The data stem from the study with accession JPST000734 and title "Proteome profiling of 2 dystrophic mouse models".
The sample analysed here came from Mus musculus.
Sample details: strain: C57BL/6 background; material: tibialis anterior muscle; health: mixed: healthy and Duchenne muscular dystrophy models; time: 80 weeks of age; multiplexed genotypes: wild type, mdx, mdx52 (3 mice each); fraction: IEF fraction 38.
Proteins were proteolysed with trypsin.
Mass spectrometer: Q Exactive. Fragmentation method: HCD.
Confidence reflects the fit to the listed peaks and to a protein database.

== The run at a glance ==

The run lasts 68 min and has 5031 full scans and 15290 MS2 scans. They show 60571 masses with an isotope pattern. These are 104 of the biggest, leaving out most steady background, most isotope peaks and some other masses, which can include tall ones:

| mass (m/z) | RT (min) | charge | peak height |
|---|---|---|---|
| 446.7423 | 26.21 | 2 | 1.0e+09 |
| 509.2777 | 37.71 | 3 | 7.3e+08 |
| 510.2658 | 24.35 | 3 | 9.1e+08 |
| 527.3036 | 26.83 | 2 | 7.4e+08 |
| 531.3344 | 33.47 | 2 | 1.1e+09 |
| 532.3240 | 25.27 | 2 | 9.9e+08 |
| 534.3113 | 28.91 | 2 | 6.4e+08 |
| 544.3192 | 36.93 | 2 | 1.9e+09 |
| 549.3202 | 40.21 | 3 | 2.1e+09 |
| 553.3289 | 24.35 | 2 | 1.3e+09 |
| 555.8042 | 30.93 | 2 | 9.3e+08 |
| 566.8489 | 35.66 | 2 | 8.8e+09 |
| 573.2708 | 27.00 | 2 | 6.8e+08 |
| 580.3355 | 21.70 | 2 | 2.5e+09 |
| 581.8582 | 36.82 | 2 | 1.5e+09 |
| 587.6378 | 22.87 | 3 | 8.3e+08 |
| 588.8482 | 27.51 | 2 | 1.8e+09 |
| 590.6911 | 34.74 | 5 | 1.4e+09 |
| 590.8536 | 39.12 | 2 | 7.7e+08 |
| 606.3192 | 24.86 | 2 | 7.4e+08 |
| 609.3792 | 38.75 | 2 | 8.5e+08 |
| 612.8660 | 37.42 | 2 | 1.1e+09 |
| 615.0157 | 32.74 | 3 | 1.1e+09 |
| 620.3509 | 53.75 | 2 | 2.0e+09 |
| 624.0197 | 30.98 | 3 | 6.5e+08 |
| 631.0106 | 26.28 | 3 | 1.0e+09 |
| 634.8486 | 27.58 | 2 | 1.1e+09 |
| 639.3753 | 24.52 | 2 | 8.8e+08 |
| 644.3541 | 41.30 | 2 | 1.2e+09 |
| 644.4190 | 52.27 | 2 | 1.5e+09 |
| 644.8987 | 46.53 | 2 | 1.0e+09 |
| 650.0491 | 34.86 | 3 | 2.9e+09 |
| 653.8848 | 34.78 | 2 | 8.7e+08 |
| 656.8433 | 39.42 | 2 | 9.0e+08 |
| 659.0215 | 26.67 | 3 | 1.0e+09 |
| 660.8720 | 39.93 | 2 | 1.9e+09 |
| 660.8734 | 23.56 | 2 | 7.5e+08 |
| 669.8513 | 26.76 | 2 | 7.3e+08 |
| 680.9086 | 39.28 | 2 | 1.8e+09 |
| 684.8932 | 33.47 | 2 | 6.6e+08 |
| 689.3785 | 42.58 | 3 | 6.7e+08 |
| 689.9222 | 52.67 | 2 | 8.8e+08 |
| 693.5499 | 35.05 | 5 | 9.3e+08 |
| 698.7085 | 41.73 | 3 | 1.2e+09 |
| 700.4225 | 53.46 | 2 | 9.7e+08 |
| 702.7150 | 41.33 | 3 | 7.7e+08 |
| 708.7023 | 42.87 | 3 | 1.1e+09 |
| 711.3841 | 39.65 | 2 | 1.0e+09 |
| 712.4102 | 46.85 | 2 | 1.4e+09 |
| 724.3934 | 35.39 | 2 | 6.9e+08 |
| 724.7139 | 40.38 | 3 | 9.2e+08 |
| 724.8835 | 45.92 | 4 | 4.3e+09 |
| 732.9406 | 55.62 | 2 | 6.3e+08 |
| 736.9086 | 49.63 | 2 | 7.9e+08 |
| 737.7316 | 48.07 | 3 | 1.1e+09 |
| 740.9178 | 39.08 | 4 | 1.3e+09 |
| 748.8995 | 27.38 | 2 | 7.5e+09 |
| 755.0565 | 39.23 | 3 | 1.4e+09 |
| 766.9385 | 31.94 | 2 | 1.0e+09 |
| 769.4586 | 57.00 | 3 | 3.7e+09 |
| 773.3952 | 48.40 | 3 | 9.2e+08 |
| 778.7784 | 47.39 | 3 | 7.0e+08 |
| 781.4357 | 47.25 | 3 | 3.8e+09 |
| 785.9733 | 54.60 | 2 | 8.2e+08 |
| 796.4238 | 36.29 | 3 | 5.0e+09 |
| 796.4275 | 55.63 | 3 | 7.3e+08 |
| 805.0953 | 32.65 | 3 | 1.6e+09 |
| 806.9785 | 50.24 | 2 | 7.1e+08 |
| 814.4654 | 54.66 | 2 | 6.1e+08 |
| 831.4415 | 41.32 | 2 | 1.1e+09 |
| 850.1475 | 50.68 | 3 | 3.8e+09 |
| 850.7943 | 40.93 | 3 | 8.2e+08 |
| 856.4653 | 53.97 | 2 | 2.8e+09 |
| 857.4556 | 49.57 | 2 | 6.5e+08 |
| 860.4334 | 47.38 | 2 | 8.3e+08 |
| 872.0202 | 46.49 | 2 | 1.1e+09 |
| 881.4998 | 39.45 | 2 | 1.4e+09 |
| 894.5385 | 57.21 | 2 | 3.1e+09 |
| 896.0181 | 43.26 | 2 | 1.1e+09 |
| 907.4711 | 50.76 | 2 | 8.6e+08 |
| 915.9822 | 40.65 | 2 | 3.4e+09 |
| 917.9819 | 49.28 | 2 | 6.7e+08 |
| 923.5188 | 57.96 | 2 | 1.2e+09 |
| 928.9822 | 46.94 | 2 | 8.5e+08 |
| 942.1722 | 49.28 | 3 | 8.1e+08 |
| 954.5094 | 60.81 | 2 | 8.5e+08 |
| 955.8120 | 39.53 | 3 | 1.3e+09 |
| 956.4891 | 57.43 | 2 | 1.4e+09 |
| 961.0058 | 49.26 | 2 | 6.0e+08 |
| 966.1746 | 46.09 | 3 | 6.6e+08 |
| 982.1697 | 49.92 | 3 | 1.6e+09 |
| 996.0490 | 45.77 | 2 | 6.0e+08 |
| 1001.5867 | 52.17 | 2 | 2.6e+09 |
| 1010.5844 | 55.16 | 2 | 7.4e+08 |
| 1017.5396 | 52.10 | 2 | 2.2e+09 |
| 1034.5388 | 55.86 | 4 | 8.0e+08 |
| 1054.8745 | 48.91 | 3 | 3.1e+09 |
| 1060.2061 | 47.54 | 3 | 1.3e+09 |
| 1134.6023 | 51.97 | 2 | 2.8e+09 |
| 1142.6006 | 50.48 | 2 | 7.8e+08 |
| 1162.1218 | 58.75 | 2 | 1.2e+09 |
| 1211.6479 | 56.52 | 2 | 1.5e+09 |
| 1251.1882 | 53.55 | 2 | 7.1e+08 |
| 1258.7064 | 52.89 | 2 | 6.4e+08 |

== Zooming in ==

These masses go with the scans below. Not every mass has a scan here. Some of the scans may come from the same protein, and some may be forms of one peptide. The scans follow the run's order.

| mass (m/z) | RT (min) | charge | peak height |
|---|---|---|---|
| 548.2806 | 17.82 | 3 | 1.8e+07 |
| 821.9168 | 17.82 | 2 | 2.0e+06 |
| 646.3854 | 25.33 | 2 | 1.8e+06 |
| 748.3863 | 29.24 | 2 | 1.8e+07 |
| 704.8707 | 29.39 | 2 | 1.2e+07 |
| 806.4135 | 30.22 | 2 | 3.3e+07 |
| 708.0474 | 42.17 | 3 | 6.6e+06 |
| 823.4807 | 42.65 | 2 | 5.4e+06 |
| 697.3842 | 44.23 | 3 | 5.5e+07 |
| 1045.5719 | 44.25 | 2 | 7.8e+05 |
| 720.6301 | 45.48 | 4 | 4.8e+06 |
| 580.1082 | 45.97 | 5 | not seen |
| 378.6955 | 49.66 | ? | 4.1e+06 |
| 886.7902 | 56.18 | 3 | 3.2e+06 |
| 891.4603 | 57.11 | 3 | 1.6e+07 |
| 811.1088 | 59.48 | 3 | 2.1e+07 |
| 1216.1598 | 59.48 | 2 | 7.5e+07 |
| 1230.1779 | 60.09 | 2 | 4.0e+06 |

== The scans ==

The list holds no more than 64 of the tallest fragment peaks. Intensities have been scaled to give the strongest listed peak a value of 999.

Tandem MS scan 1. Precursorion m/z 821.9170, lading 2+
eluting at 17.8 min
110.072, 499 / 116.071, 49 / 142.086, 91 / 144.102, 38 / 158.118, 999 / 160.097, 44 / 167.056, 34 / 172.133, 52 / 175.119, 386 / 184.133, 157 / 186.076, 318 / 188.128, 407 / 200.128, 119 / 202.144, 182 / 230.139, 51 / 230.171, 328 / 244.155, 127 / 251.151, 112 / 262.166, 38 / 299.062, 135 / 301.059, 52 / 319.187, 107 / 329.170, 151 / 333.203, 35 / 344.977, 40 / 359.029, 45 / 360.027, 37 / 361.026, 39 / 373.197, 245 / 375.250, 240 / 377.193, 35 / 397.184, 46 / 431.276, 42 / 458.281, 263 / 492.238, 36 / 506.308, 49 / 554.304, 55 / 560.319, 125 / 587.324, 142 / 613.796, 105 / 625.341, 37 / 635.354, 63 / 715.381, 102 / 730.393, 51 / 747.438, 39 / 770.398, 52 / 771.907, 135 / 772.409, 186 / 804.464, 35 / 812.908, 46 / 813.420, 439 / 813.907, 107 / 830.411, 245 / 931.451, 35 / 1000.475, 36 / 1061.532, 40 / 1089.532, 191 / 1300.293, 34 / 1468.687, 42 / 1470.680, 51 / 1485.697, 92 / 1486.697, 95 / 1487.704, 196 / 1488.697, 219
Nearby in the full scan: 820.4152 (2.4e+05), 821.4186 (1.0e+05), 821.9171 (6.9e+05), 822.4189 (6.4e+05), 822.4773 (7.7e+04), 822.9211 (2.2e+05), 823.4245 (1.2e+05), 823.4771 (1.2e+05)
Candidates, best first:
* (tmt)-K(succ)EQDTSAHLER [good]
From: Myosin-4 (Myh4, Q5SX39) (or a close relative)
Marked peaks: H immonium 110.072, y1 175.119, whole tag 230.171, internal TSAH 397.184, b1 458.281, y4 554.304, b2 587.324, b8^2+ 613.796, y5 625.341, b3 715.381, p-H2O^2+ 812.908, y7 813.420, b4 830.411, b5 931.451, b6-H2O 1000.475, a7 1061.532, b7 1089.532

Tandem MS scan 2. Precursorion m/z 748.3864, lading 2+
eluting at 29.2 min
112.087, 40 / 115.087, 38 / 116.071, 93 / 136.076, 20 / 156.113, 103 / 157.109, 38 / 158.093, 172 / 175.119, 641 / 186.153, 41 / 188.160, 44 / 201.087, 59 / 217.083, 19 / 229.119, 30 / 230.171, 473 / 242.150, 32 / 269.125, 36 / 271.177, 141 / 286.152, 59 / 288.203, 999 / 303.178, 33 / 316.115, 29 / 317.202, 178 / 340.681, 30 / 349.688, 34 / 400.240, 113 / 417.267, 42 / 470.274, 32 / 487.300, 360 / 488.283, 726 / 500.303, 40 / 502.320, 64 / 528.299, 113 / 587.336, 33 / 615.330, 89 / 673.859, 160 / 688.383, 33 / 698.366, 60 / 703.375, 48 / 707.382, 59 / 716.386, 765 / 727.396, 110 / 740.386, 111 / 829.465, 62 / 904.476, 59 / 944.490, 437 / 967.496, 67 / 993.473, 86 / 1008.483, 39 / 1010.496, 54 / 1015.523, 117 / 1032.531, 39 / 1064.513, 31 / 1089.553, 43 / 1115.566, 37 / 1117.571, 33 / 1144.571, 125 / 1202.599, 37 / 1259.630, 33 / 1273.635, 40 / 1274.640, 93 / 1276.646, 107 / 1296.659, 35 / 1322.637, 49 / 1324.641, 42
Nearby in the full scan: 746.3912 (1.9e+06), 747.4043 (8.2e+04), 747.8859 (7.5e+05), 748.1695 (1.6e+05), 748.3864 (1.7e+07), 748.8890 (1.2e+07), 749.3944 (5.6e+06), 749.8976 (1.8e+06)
Candidates, best first:
* (tmt)-SM(ox)QSTLDAEIR [firm]
From: Myosin-4 (Myh4, Q5SX39) (or a close relative)
Marked peaks: R-NH3 immonium 112.087, y1-H2O 157.109, y1-NH3 158.093, y1 175.119, internal AE 201.087, internal LD 229.119, whole tag 230.171, y2-NH3 271.177, y2 288.203, internal DAE 316.115, b1 317.202, b2-CH4SO 400.240, y4-H2O 470.274, y4 488.283, b3-CH4SO 528.299, b4-CH4SO 615.330, y6 716.386, b6-CH4SO 829.465, y8 904.476, b7-CH4SO 944.490, b7 1008.483, b8-CH4SO 1015.523, y9 1032.531, y10-CH4SO 1115.566, b9-CH4SO 1144.571

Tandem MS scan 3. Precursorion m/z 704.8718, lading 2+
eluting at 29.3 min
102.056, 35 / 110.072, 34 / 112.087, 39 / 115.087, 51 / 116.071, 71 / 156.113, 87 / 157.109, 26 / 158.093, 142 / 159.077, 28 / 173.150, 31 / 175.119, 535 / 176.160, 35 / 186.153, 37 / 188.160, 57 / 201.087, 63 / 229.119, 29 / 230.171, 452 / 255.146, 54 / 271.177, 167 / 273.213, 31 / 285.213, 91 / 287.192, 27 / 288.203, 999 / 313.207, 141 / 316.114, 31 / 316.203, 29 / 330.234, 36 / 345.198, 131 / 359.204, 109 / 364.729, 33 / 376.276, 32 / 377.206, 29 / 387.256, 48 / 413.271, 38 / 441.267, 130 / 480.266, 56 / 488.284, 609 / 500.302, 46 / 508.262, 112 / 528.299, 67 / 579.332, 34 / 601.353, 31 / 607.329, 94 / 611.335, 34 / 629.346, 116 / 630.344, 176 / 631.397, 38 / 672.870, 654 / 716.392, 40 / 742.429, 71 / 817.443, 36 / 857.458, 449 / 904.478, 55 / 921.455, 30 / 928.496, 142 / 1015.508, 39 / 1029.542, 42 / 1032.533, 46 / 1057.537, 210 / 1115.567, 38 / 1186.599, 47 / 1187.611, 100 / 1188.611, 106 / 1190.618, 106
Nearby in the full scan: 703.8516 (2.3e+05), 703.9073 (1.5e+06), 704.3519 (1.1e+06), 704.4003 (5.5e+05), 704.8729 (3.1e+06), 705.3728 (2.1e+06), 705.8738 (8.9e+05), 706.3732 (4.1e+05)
Against scan 2, the neutral mass is about 87.03 Da lighter. Shared peaks include scan 2's y1, y2, y4, y6, y8 and y9. Moved by the same mass: that scan's b7 to 921.455 (b6 here).
Candidates, best first:
* (tmt)-M(ox)QSTLDAEIR [firm]
From: Myosin-4 (Myh4, Q5SX39) (or a close relative)
Marked peaks: E immonium 102.056, R-NH3 immonium 112.087, y1-H2O 157.109, y1-NH3 158.093, y1 175.119, whole tag 230.171, y2-NH3 271.177, y2 288.203, internal DAE 316.114, b1 377.206, b2-CH4SO 441.267, y4 488.284, y9-NH3^2+ 508.262, b3-CH4SO 528.299, b4-CH4SO 629.346, p-CH4SO^2+ 672.870, y6 716.392, b5-CH4SO 742.429, y7 817.443, b6-CH4SO 857.458, y8 904.478, b6 921.455, b7-CH4SO 928.496, y9-NH3 1015.508, y9 1032.533, b8-CH4SO 1057.537

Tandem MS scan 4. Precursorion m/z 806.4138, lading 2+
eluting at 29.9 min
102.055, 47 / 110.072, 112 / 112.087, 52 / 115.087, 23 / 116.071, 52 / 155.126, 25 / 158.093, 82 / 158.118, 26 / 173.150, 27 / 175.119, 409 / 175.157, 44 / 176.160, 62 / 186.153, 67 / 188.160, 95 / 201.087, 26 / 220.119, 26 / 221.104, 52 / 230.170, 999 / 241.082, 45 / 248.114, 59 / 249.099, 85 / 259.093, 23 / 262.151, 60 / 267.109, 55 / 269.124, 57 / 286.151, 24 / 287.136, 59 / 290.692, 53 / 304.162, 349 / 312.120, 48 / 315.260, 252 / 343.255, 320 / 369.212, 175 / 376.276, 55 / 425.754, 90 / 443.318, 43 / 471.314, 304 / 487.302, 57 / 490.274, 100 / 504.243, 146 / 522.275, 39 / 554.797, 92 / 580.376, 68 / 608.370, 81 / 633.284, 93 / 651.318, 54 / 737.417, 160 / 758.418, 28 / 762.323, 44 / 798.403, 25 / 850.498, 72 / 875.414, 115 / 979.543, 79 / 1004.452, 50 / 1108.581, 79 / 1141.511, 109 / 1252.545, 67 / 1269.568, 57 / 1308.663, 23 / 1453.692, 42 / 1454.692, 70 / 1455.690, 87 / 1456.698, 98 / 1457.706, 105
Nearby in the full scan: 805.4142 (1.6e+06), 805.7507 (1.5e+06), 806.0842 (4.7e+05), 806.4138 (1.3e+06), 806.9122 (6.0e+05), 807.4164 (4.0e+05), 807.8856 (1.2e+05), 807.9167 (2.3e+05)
Candidates, best first:
* (tmt)-IQHELEEAEER [tentative]
* (tmt)-LQHELEEAEER [tentative]
Mass alone cannot separate the I and L versions.
From: Myosin-4 (Myh4, Q5SX39) (or a close relative)
Marked peaks for the first candidate: E immonium 102.055, H immonium 110.072, R-NH3 immonium 112.087, y1-NH3 158.093, y1 175.119, internal EA 201.087, whole tag 230.170, internal EE-H2O 241.082, internal HE-H2O 249.099, internal EE 259.093, internal HE 267.109, y2-H2O 286.151, y2-NH3 287.136, y2 304.162, a1 315.260, b1 343.255, b5^2+ 425.754, a2 443.318, b2 471.314, b6^2+ 490.274, y4 504.243, b7^2+ 554.797, a3 580.376, b3 608.370, y5 633.284, b4 737.417, y6 762.323, b5 850.498, y7 875.414, b6 979.543, y8 1004.452, b7 1108.581, y9 1141.511, y10-NH3 1252.545, y10 1269.568, b9 1308.663

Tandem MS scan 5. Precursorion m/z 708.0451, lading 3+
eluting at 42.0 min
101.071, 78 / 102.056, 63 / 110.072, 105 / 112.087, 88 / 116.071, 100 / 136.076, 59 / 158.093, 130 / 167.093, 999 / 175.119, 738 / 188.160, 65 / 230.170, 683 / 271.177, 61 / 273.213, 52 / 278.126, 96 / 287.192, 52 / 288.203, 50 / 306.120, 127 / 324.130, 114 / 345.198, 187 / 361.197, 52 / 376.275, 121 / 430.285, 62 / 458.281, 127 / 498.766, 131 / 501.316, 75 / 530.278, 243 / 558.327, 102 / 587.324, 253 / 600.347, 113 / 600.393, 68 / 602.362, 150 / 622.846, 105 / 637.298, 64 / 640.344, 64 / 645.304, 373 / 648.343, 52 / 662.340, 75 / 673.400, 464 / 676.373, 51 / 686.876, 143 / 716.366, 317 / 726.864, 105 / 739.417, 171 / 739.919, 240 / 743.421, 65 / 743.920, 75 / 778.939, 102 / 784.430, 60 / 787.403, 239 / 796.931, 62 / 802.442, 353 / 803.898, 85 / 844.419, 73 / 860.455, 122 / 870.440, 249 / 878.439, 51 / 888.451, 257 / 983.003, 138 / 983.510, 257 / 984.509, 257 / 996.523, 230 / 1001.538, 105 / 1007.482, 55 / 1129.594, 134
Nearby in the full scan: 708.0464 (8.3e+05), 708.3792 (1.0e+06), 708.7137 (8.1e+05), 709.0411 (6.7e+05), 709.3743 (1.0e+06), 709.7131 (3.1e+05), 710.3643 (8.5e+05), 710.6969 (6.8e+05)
Candidates, best first:
* (tmt)-GQDDLK(tmt)EQLAM(diox)VER [good]
From: Myosin-4 (Myh4, Q5SX39)
Marked peaks: Q immonium 101.071, E immonium 102.056, R-NH3 immonium 112.087, y1-NH3 158.093, y1 175.119, whole tag 230.170, b1 287.192, b3 530.278, b6^2+ 558.327, internal LK(tmt)E 600.393, b7^2+ 622.846, y5 637.298, b4 645.304, b8^2+ 686.876, y10^2+ 739.417, y10^2+ iso1 739.919, b9^2+ 743.421, b9^2+ iso1 743.920, b10^2+ 778.939, y11^2+ 796.931, b11^2+ 860.455, y7 878.439, y8 1007.482

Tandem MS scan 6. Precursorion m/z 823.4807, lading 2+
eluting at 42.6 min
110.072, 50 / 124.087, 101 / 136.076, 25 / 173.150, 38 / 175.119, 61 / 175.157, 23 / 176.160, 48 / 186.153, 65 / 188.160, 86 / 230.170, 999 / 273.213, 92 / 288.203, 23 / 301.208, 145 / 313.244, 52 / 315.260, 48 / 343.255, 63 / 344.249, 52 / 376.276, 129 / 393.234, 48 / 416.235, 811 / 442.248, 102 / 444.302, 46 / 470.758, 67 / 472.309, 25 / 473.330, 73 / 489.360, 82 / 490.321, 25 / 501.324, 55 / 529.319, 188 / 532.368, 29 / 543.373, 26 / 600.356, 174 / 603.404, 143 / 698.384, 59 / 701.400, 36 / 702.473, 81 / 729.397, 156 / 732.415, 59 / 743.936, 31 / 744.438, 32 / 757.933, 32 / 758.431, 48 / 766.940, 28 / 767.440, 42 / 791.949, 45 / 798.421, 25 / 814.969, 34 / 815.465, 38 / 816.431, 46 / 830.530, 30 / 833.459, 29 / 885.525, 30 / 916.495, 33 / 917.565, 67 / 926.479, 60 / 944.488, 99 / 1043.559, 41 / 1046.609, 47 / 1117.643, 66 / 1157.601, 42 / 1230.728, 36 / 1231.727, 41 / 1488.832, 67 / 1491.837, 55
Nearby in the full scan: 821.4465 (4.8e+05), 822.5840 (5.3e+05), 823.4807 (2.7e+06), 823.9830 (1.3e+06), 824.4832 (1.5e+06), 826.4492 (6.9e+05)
Candidates, best first:
* (tmt)-ADIAESQVNK(tmt)L [firm]
From: Myosin-4 (Myh4, Q5SX39) (or a close relative)
Marked peaks: whole tag 230.170, a1 273.213, b1 301.208, b2 416.235, internal NK(tmt) 472.309, y2 489.360, a3 501.324, b3 529.319, b4 600.356, y3 603.404, a5 701.400, y4 702.473, b5 729.397, b10^2+ 757.933, b10^2+ iso1 758.431, b6-H2O 798.421, p-NH3^2+ 814.969, p-NH3^2+ iso1 815.465, b6 816.431, y5 830.530, a7 916.495, y6 917.565, b7-H2O 926.479, b7 944.488, b8 1043.559, y7 1046.609, y8 1117.643, b9 1157.601, y9 1230.728, y9 iso1 1231.727

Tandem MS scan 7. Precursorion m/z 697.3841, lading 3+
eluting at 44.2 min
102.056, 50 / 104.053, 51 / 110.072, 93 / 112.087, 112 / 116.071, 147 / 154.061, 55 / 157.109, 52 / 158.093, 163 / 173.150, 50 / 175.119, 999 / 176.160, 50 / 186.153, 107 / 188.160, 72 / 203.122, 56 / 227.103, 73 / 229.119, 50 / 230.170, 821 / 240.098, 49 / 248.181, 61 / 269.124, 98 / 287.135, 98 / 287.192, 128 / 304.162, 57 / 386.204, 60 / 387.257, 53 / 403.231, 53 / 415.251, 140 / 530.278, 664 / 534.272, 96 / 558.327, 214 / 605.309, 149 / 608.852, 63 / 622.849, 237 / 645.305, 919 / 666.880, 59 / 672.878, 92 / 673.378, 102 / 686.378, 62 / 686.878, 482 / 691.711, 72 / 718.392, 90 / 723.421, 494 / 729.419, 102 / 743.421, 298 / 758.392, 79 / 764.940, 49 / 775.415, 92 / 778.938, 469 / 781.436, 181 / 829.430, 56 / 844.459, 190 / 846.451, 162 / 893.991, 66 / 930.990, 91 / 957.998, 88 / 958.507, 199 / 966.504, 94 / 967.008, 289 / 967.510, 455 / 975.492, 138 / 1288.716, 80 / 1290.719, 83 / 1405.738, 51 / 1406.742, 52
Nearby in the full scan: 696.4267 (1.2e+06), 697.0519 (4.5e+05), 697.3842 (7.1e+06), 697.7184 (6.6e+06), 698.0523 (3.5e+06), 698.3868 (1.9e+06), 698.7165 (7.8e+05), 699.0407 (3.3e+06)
Against scan 5, the neutral mass is about 31.98 Da lighter. The peaks in common include that scan's b3, b4, b6^2+, b7^2+, b8^2+, b9^2+, b10^2+ and y1. Shifted by that mass, divided by the ion's charge: that scan's b11^2+ to 844.459, y5 to 605.309, y7 to 846.451, y8 to 975.492, y10^2+ to 723.421.
Candidates, best first:
* (tmt)-GQDDLK(tmt)EQLAMVER [firm]
From: Myosin-4 (Myh4, Q5SX39)
Marked peaks: E immonium 102.056, M immonium 104.053, R-NH3 immonium 112.087, y1-H2O 157.109, y1-NH3 158.093, y1 175.119, internal DL 229.119, whole tag 230.170, y2-NH3 287.135, b1 287.192, y2 304.162, y3-NH3 386.204, a2 387.257, y3 403.231, b2 415.251, b3 530.278, y4 534.272, b6^2+ 558.327, y5 605.309, b7^2+ 622.849, b4 645.305, y9^2+ 666.880, b8^2+ 686.878, p-NH3^3+ 691.711, y6 718.392, y10^2+ 723.421, b9^2+ 743.421, b5 758.392, b10^2+ 778.938, y7-NH3 829.430, b11^2+ 844.459, y7 846.451, b12^2+ 893.991, b13^2+ 958.507, y8 975.492

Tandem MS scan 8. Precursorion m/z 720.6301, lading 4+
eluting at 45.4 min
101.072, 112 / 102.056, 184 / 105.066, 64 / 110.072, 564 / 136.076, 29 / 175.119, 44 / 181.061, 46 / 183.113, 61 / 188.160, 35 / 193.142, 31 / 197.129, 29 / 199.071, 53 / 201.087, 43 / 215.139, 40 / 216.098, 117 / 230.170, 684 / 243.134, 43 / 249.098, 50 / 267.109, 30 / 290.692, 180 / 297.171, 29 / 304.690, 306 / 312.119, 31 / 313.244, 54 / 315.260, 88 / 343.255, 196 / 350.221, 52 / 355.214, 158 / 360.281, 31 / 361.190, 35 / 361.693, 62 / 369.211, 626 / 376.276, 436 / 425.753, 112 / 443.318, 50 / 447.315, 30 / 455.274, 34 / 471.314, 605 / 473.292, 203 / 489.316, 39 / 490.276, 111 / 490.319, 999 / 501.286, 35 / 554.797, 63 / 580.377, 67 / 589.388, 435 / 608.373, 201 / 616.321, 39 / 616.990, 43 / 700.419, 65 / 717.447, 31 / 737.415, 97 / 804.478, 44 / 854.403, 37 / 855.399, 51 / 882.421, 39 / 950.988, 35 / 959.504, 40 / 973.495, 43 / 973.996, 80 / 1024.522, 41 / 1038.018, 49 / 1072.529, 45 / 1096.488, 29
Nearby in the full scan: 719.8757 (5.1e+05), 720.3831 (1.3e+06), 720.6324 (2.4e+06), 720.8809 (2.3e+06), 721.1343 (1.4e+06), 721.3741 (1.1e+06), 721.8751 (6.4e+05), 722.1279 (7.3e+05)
Candidates, best first: no reliable match

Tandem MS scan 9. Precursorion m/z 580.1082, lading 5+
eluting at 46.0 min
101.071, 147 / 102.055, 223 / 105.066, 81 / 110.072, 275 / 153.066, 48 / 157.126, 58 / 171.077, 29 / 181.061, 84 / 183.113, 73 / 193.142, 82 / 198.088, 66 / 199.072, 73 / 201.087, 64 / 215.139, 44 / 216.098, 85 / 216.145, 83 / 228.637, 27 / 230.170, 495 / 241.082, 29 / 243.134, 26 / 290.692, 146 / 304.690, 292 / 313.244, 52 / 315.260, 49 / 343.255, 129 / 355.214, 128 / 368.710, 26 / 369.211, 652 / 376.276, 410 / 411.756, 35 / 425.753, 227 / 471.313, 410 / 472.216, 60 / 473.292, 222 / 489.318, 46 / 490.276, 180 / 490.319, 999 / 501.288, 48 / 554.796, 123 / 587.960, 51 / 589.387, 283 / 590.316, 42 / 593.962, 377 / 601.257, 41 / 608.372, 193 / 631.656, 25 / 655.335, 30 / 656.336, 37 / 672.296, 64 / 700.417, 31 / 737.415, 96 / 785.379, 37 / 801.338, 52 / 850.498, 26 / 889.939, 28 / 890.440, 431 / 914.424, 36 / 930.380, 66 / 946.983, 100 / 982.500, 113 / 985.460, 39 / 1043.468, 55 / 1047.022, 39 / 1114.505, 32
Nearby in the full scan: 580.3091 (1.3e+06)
Candidates, best first:
* (tmt)-IQHELEEAEERADIAESQVNK(tmt) [tentative]
* (tmt)-LQHELEEAEERADIAESQVNK(tmt) [tentative]
Mass alone cannot separate the I and L versions.
From: Myosin-4 (Myh4, Q5SX39) (or a close relative)
Marked peaks for the first candidate: Q immonium 101.071, E immonium 102.055, H immonium 110.072, internal SQ-H2O 198.088, internal EA 201.087, internal EL-CO 215.139, internal SQ 216.098, whole tag 230.170, internal EL 243.134, b3^2+ 304.690, a1 315.260, b1 343.255, b4^2+ 369.211, y1 376.276, b5^2+ 425.753, b2 471.313, internal ERAD 472.216, y2-NH3 473.292, b6^2+ 490.276, y2 490.319, b7^2+ 554.796, y3 589.387, b8^2+ 590.316, b13^3+ 593.962, b3 608.372, b14^3+ 631.656, b15^3+ 655.335, y4-NH3 700.417, b4 737.415, b5 850.498, b13^2+ 890.440, b14^2+ 946.983, b15^2+ 982.500, b16^2+ 1047.022

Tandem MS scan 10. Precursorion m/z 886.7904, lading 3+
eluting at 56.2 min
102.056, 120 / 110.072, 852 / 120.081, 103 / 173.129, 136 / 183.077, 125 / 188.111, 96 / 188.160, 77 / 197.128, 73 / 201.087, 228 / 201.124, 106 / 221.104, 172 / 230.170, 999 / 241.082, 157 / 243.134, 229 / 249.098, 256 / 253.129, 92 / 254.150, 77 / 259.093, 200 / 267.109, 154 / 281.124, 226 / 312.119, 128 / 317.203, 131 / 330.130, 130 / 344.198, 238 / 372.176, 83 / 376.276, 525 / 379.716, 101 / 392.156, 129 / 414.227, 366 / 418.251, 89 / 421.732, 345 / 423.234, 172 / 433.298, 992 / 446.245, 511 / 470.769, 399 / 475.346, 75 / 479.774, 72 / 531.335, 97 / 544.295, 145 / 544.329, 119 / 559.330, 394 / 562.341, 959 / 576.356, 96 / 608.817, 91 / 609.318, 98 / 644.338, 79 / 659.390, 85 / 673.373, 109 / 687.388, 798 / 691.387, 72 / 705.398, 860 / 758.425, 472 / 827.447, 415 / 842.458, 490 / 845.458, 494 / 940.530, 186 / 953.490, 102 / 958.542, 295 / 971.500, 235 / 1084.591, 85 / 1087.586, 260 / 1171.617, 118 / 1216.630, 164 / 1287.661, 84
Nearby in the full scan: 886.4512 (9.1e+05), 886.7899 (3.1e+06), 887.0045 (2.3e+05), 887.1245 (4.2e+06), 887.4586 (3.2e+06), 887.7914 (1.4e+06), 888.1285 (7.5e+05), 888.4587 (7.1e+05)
Candidates, best first:
* (tmt)-SELQASLEEAEASLEHE(me)EGK(tmt) [good]
From: Myosin-4 (Myh4, Q5SX39)
Marked peaks: E immonium 102.056, H immonium 110.072, internal SL-CO 173.129, internal EA-H2O 183.077, internal EA 201.087, internal SL 201.124, whole tag 230.170, internal EE-H2O 241.082, internal EL 243.134, internal EH-H2O 249.098, internal HE(me)-CO 253.129, internal EE 259.093, internal EH 267.109, internal HE(me) 281.124, internal EEA-H2O 312.119, b1 317.203, internal EEA 330.130, y4-H2O^2+ 344.198, internal LEE 372.176, y1 376.276, a2 418.251, y5^2+ 421.732, y2 433.298, b2 446.245, a3 531.335, y3-H2O 544.329, b3 559.330, y3 562.341, a4 659.390, b4 687.388, y4 705.398, b5 758.425, b6-H2O 827.447, y5 842.458, b6 845.458, b7-H2O 940.530, y6-H2O 953.490, b7 958.542, y6 971.500, y7 1084.591, b8 1087.586, y8 1171.617, b9 1216.630, b10 1287.661

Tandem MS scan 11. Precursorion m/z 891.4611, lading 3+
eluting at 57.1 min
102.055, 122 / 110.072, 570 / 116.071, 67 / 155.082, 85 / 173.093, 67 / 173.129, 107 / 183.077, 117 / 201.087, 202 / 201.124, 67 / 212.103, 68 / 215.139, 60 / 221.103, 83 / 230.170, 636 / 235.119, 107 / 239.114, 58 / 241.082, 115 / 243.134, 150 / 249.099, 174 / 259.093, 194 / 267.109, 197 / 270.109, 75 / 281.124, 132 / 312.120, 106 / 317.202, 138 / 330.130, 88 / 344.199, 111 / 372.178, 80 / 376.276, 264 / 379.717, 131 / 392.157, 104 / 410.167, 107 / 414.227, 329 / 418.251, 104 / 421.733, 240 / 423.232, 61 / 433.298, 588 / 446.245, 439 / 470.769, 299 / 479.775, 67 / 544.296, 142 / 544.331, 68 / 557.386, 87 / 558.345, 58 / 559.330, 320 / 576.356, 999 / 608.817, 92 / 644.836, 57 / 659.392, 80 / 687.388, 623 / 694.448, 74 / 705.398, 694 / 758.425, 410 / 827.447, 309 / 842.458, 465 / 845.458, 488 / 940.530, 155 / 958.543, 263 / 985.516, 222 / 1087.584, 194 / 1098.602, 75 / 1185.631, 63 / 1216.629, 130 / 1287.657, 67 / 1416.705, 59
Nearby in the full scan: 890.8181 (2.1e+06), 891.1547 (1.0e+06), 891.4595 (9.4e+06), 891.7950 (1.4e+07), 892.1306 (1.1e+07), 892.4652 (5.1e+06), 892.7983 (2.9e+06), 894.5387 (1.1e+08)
Against scan 10, the neutral mass is about 14.01 Da heavier. Shared peaks include that scan's b8, b9, b10, y1, y2, y4, y5 and y5^2+. Moved by the same mass: that scan's y3 to 576.356, y6 to 985.516, y7 to 1098.602, y8 to 1185.631.
Candidates, best first:
* (tmt)-SELQASLEEAEASLE(me)HEE(me)GK(tmt) [good]
From: Myosin-4 (Myh4, Q5SX39)
Marked peaks: E immonium 102.055, H immonium 110.072, internal EA-CO 173.093, internal SL-CO 173.129, internal EA-H2O 183.077, internal EA 201.087, internal SL 201.124, internal EL-CO 215.139, whole tag 230.170, internal HE-CO 239.114, internal EE-H2O 241.082, internal EL 243.134, internal HE-H2O 249.099, internal EE 259.093, internal HE 267.109, internal E(me)H 281.124, internal EEA-H2O 312.120, b1 317.202, internal EEA 330.130, y4-H2O^2+ 344.199, internal LEE 372.178, y1 376.276, internal E(me)HE-H2O 392.157, internal E(me)HE 410.167, a2 418.251, y5^2+ 421.733, y2 433.298, b2 446.245, y3-H2O 558.345, b3 559.330, y3 576.356, a4 659.392, b4 687.388, y4 705.398, b5 758.425, b6-H2O 827.447, y5 842.458, b6 845.458, b7-H2O 940.530, b7 958.543, y6 985.516, b8 1087.584, y7 1098.602, y8 1185.631, b9 1216.629, b10 1287.657, b11 1416.705

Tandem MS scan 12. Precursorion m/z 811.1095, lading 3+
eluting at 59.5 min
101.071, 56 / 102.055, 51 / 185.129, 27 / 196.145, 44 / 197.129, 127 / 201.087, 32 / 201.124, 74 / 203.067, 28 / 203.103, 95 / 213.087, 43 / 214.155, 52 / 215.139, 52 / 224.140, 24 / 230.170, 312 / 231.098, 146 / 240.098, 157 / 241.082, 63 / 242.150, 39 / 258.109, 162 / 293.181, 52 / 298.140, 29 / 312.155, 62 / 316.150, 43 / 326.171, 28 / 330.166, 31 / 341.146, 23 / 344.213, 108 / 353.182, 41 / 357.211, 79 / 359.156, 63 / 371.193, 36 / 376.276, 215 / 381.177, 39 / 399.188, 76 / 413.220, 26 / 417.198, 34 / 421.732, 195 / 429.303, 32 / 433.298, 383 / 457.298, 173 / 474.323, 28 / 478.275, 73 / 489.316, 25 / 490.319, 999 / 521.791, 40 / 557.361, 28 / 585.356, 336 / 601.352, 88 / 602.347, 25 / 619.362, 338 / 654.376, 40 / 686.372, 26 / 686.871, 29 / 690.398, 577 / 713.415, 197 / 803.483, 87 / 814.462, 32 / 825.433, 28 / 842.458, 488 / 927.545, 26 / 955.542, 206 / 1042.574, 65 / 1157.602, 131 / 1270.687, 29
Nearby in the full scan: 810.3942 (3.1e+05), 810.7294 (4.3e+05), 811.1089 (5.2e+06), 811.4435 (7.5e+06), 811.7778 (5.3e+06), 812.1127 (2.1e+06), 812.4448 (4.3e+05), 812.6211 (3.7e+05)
Candidates, best first:
* (tmt)-NLQQEISDLTEQIAEGGK(tmt) [firm]
From: Myosin-4 (Myh4, Q5SX39) (or a close relative)
Marked peaks: Q immonium 101.071, E immonium 102.055, internal IA 185.129, internal LT-H2O 197.129, internal AE 201.087, internal IS 201.124, internal SD 203.067, internal TE-CO 203.103, internal TE-H2O 213.087, internal LQ-CO 214.155, internal LT 215.139, whole tag 230.170, internal TE 231.098, internal QE-H2O 240.098, internal LQ 242.150, internal QE 258.109, internal ISD-H2O 298.140, internal EIS-H2O 312.155, internal ISD 316.150, internal EIS 330.166, internal TEQ-H2O 341.146, b1 344.213, internal QEI-H2O 353.182, internal TEQ 359.156, internal QEI 371.193, y1 376.276, internal SDLT 417.198, a2 429.303, y2 433.298, b2 457.298, y3 490.319, y8-H2O^2+ 521.791, a3 557.361, b3 585.356, y4-H2O 601.352, y4 619.362, y11-H2O^2+ 686.372, y11-H2O^2+ iso1 686.871, y5 690.398, b4 713.415, y6 803.483, a5 814.462, b5-NH3 825.433, b5 842.458, a6 927.545, b6 955.542, b7 1042.574, b8 1157.602, b9 1270.687

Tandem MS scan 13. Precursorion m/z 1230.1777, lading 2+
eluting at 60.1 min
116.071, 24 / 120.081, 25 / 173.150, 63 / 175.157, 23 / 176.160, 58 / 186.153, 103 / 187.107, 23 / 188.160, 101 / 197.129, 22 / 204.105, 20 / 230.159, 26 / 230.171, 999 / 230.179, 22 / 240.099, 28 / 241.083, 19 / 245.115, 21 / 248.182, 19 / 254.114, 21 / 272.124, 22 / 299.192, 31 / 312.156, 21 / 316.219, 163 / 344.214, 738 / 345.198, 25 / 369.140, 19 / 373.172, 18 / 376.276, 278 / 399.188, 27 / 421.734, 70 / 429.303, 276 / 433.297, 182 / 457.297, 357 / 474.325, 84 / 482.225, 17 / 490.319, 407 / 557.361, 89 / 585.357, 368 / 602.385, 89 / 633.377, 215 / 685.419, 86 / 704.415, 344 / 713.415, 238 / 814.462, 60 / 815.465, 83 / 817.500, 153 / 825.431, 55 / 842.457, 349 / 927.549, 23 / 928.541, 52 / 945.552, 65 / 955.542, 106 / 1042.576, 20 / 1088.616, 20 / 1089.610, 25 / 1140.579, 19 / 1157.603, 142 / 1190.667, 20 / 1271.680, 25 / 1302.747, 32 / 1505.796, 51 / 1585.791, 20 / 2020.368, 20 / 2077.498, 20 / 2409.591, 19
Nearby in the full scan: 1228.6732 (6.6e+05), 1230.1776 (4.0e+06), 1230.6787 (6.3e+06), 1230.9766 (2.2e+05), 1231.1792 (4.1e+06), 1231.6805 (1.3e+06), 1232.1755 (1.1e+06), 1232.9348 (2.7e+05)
Against scan 12, this peptide measures about 28.03 Da heavier. Recurring here: that scan's b4, b5, b6, b7, b8, y1, y2 and y3.
Candidates, best first:
* (tmt)-NLQQEISDLTE(me)QIAE(me)GGK(tmt) [good]
From: Myosin-4 (Myh4, Q5SX39) (or a close relative)
Marked peaks: whole tag 230.171, internal TE(me) 245.115, internal E(me)Q-H2O 254.114, internal E(me)Q 272.124, a1 316.219, b1 344.214, internal TE(me)Q 373.172, y1 376.276, a2 429.303, y2 433.297, b2 457.297, y3 490.319, a3 557.361, b3 585.357, y4 633.377, a4 685.419, y5 704.415, b4 713.415, a5 814.462, y6 817.500, b5-NH3 825.431, b5 842.457, y7-H2O 927.549, y7 945.552, b6 955.542, b7 1042.576, y8 1088.616, y8 iso1 1089.610, b8-NH3 1140.579, b8 1157.603, y10 1302.747

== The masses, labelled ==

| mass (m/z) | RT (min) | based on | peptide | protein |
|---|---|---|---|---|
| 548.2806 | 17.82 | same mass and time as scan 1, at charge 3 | (tmt)-K(succ)EQDTSAHLER | Myh4 (or a close relative) |
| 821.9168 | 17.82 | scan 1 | (tmt)-K(succ)EQDTSAHLER | Myh4 (or a close relative) |
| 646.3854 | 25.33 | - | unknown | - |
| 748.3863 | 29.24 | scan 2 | (tmt)-SM(ox)QSTLDAEIR | Myh4 (or a close relative) |
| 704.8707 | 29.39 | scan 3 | (tmt)-M(ox)QSTLDAEIR | Myh4 (or a close relative) |
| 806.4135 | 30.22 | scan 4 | (tmt)-IQHELEEAEER (I or L uncertain) | Myh4 (or a close relative) |
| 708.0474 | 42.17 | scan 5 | (tmt)-GQDDLK(tmt)EQLAM(diox)VER | Myh4 |
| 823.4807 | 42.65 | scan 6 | (tmt)-ADIAESQVNK(tmt)L | Myh4 (or a close relative) |
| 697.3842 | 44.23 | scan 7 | (tmt)-GQDDLK(tmt)EQLAMVER | Myh4 |
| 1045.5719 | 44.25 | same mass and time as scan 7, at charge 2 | (tmt)-GQDDLK(tmt)EQLAMVER | Myh4 |
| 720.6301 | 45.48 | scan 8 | unknown | - |
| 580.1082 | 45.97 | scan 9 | (tmt)-IQHELEEAEERADIAESQVNK(tmt) (I or L uncertain) | Myh4 (or a close relative) |
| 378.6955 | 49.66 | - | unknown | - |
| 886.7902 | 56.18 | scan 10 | (tmt)-SELQASLEEAEASLEHE(me)EGK(tmt) | Myh4 |
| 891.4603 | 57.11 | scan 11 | (tmt)-SELQASLEEAEASLE(me)HEE(me)GK(tmt) | Myh4 |
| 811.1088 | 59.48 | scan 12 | (tmt)-NLQQEISDLTEQIAEGGK(tmt) | Myh4 (or a close relative) |
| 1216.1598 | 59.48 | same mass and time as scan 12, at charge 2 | (tmt)-NLQQEISDLTEQIAEGGK(tmt) | Myh4 (or a close relative) |
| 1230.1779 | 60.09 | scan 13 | (tmt)-NLQQEISDLTE(me)QIAE(me)GGK(tmt) | Myh4 (or a close relative) |

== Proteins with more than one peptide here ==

- Scans 1, 2, 3, 4, 5, 6, 7, 9, 10, 11, 12 and 13: 9 peptides of Myosin-4 (Myh4, Q5SX39). These scans cover residues 1508-1525, 1542-1561, 1600-1610, 1667-1680, 1775-1785 and 1903-1924 of its 1939 residues. 7 of the peptides could also come from a close relative.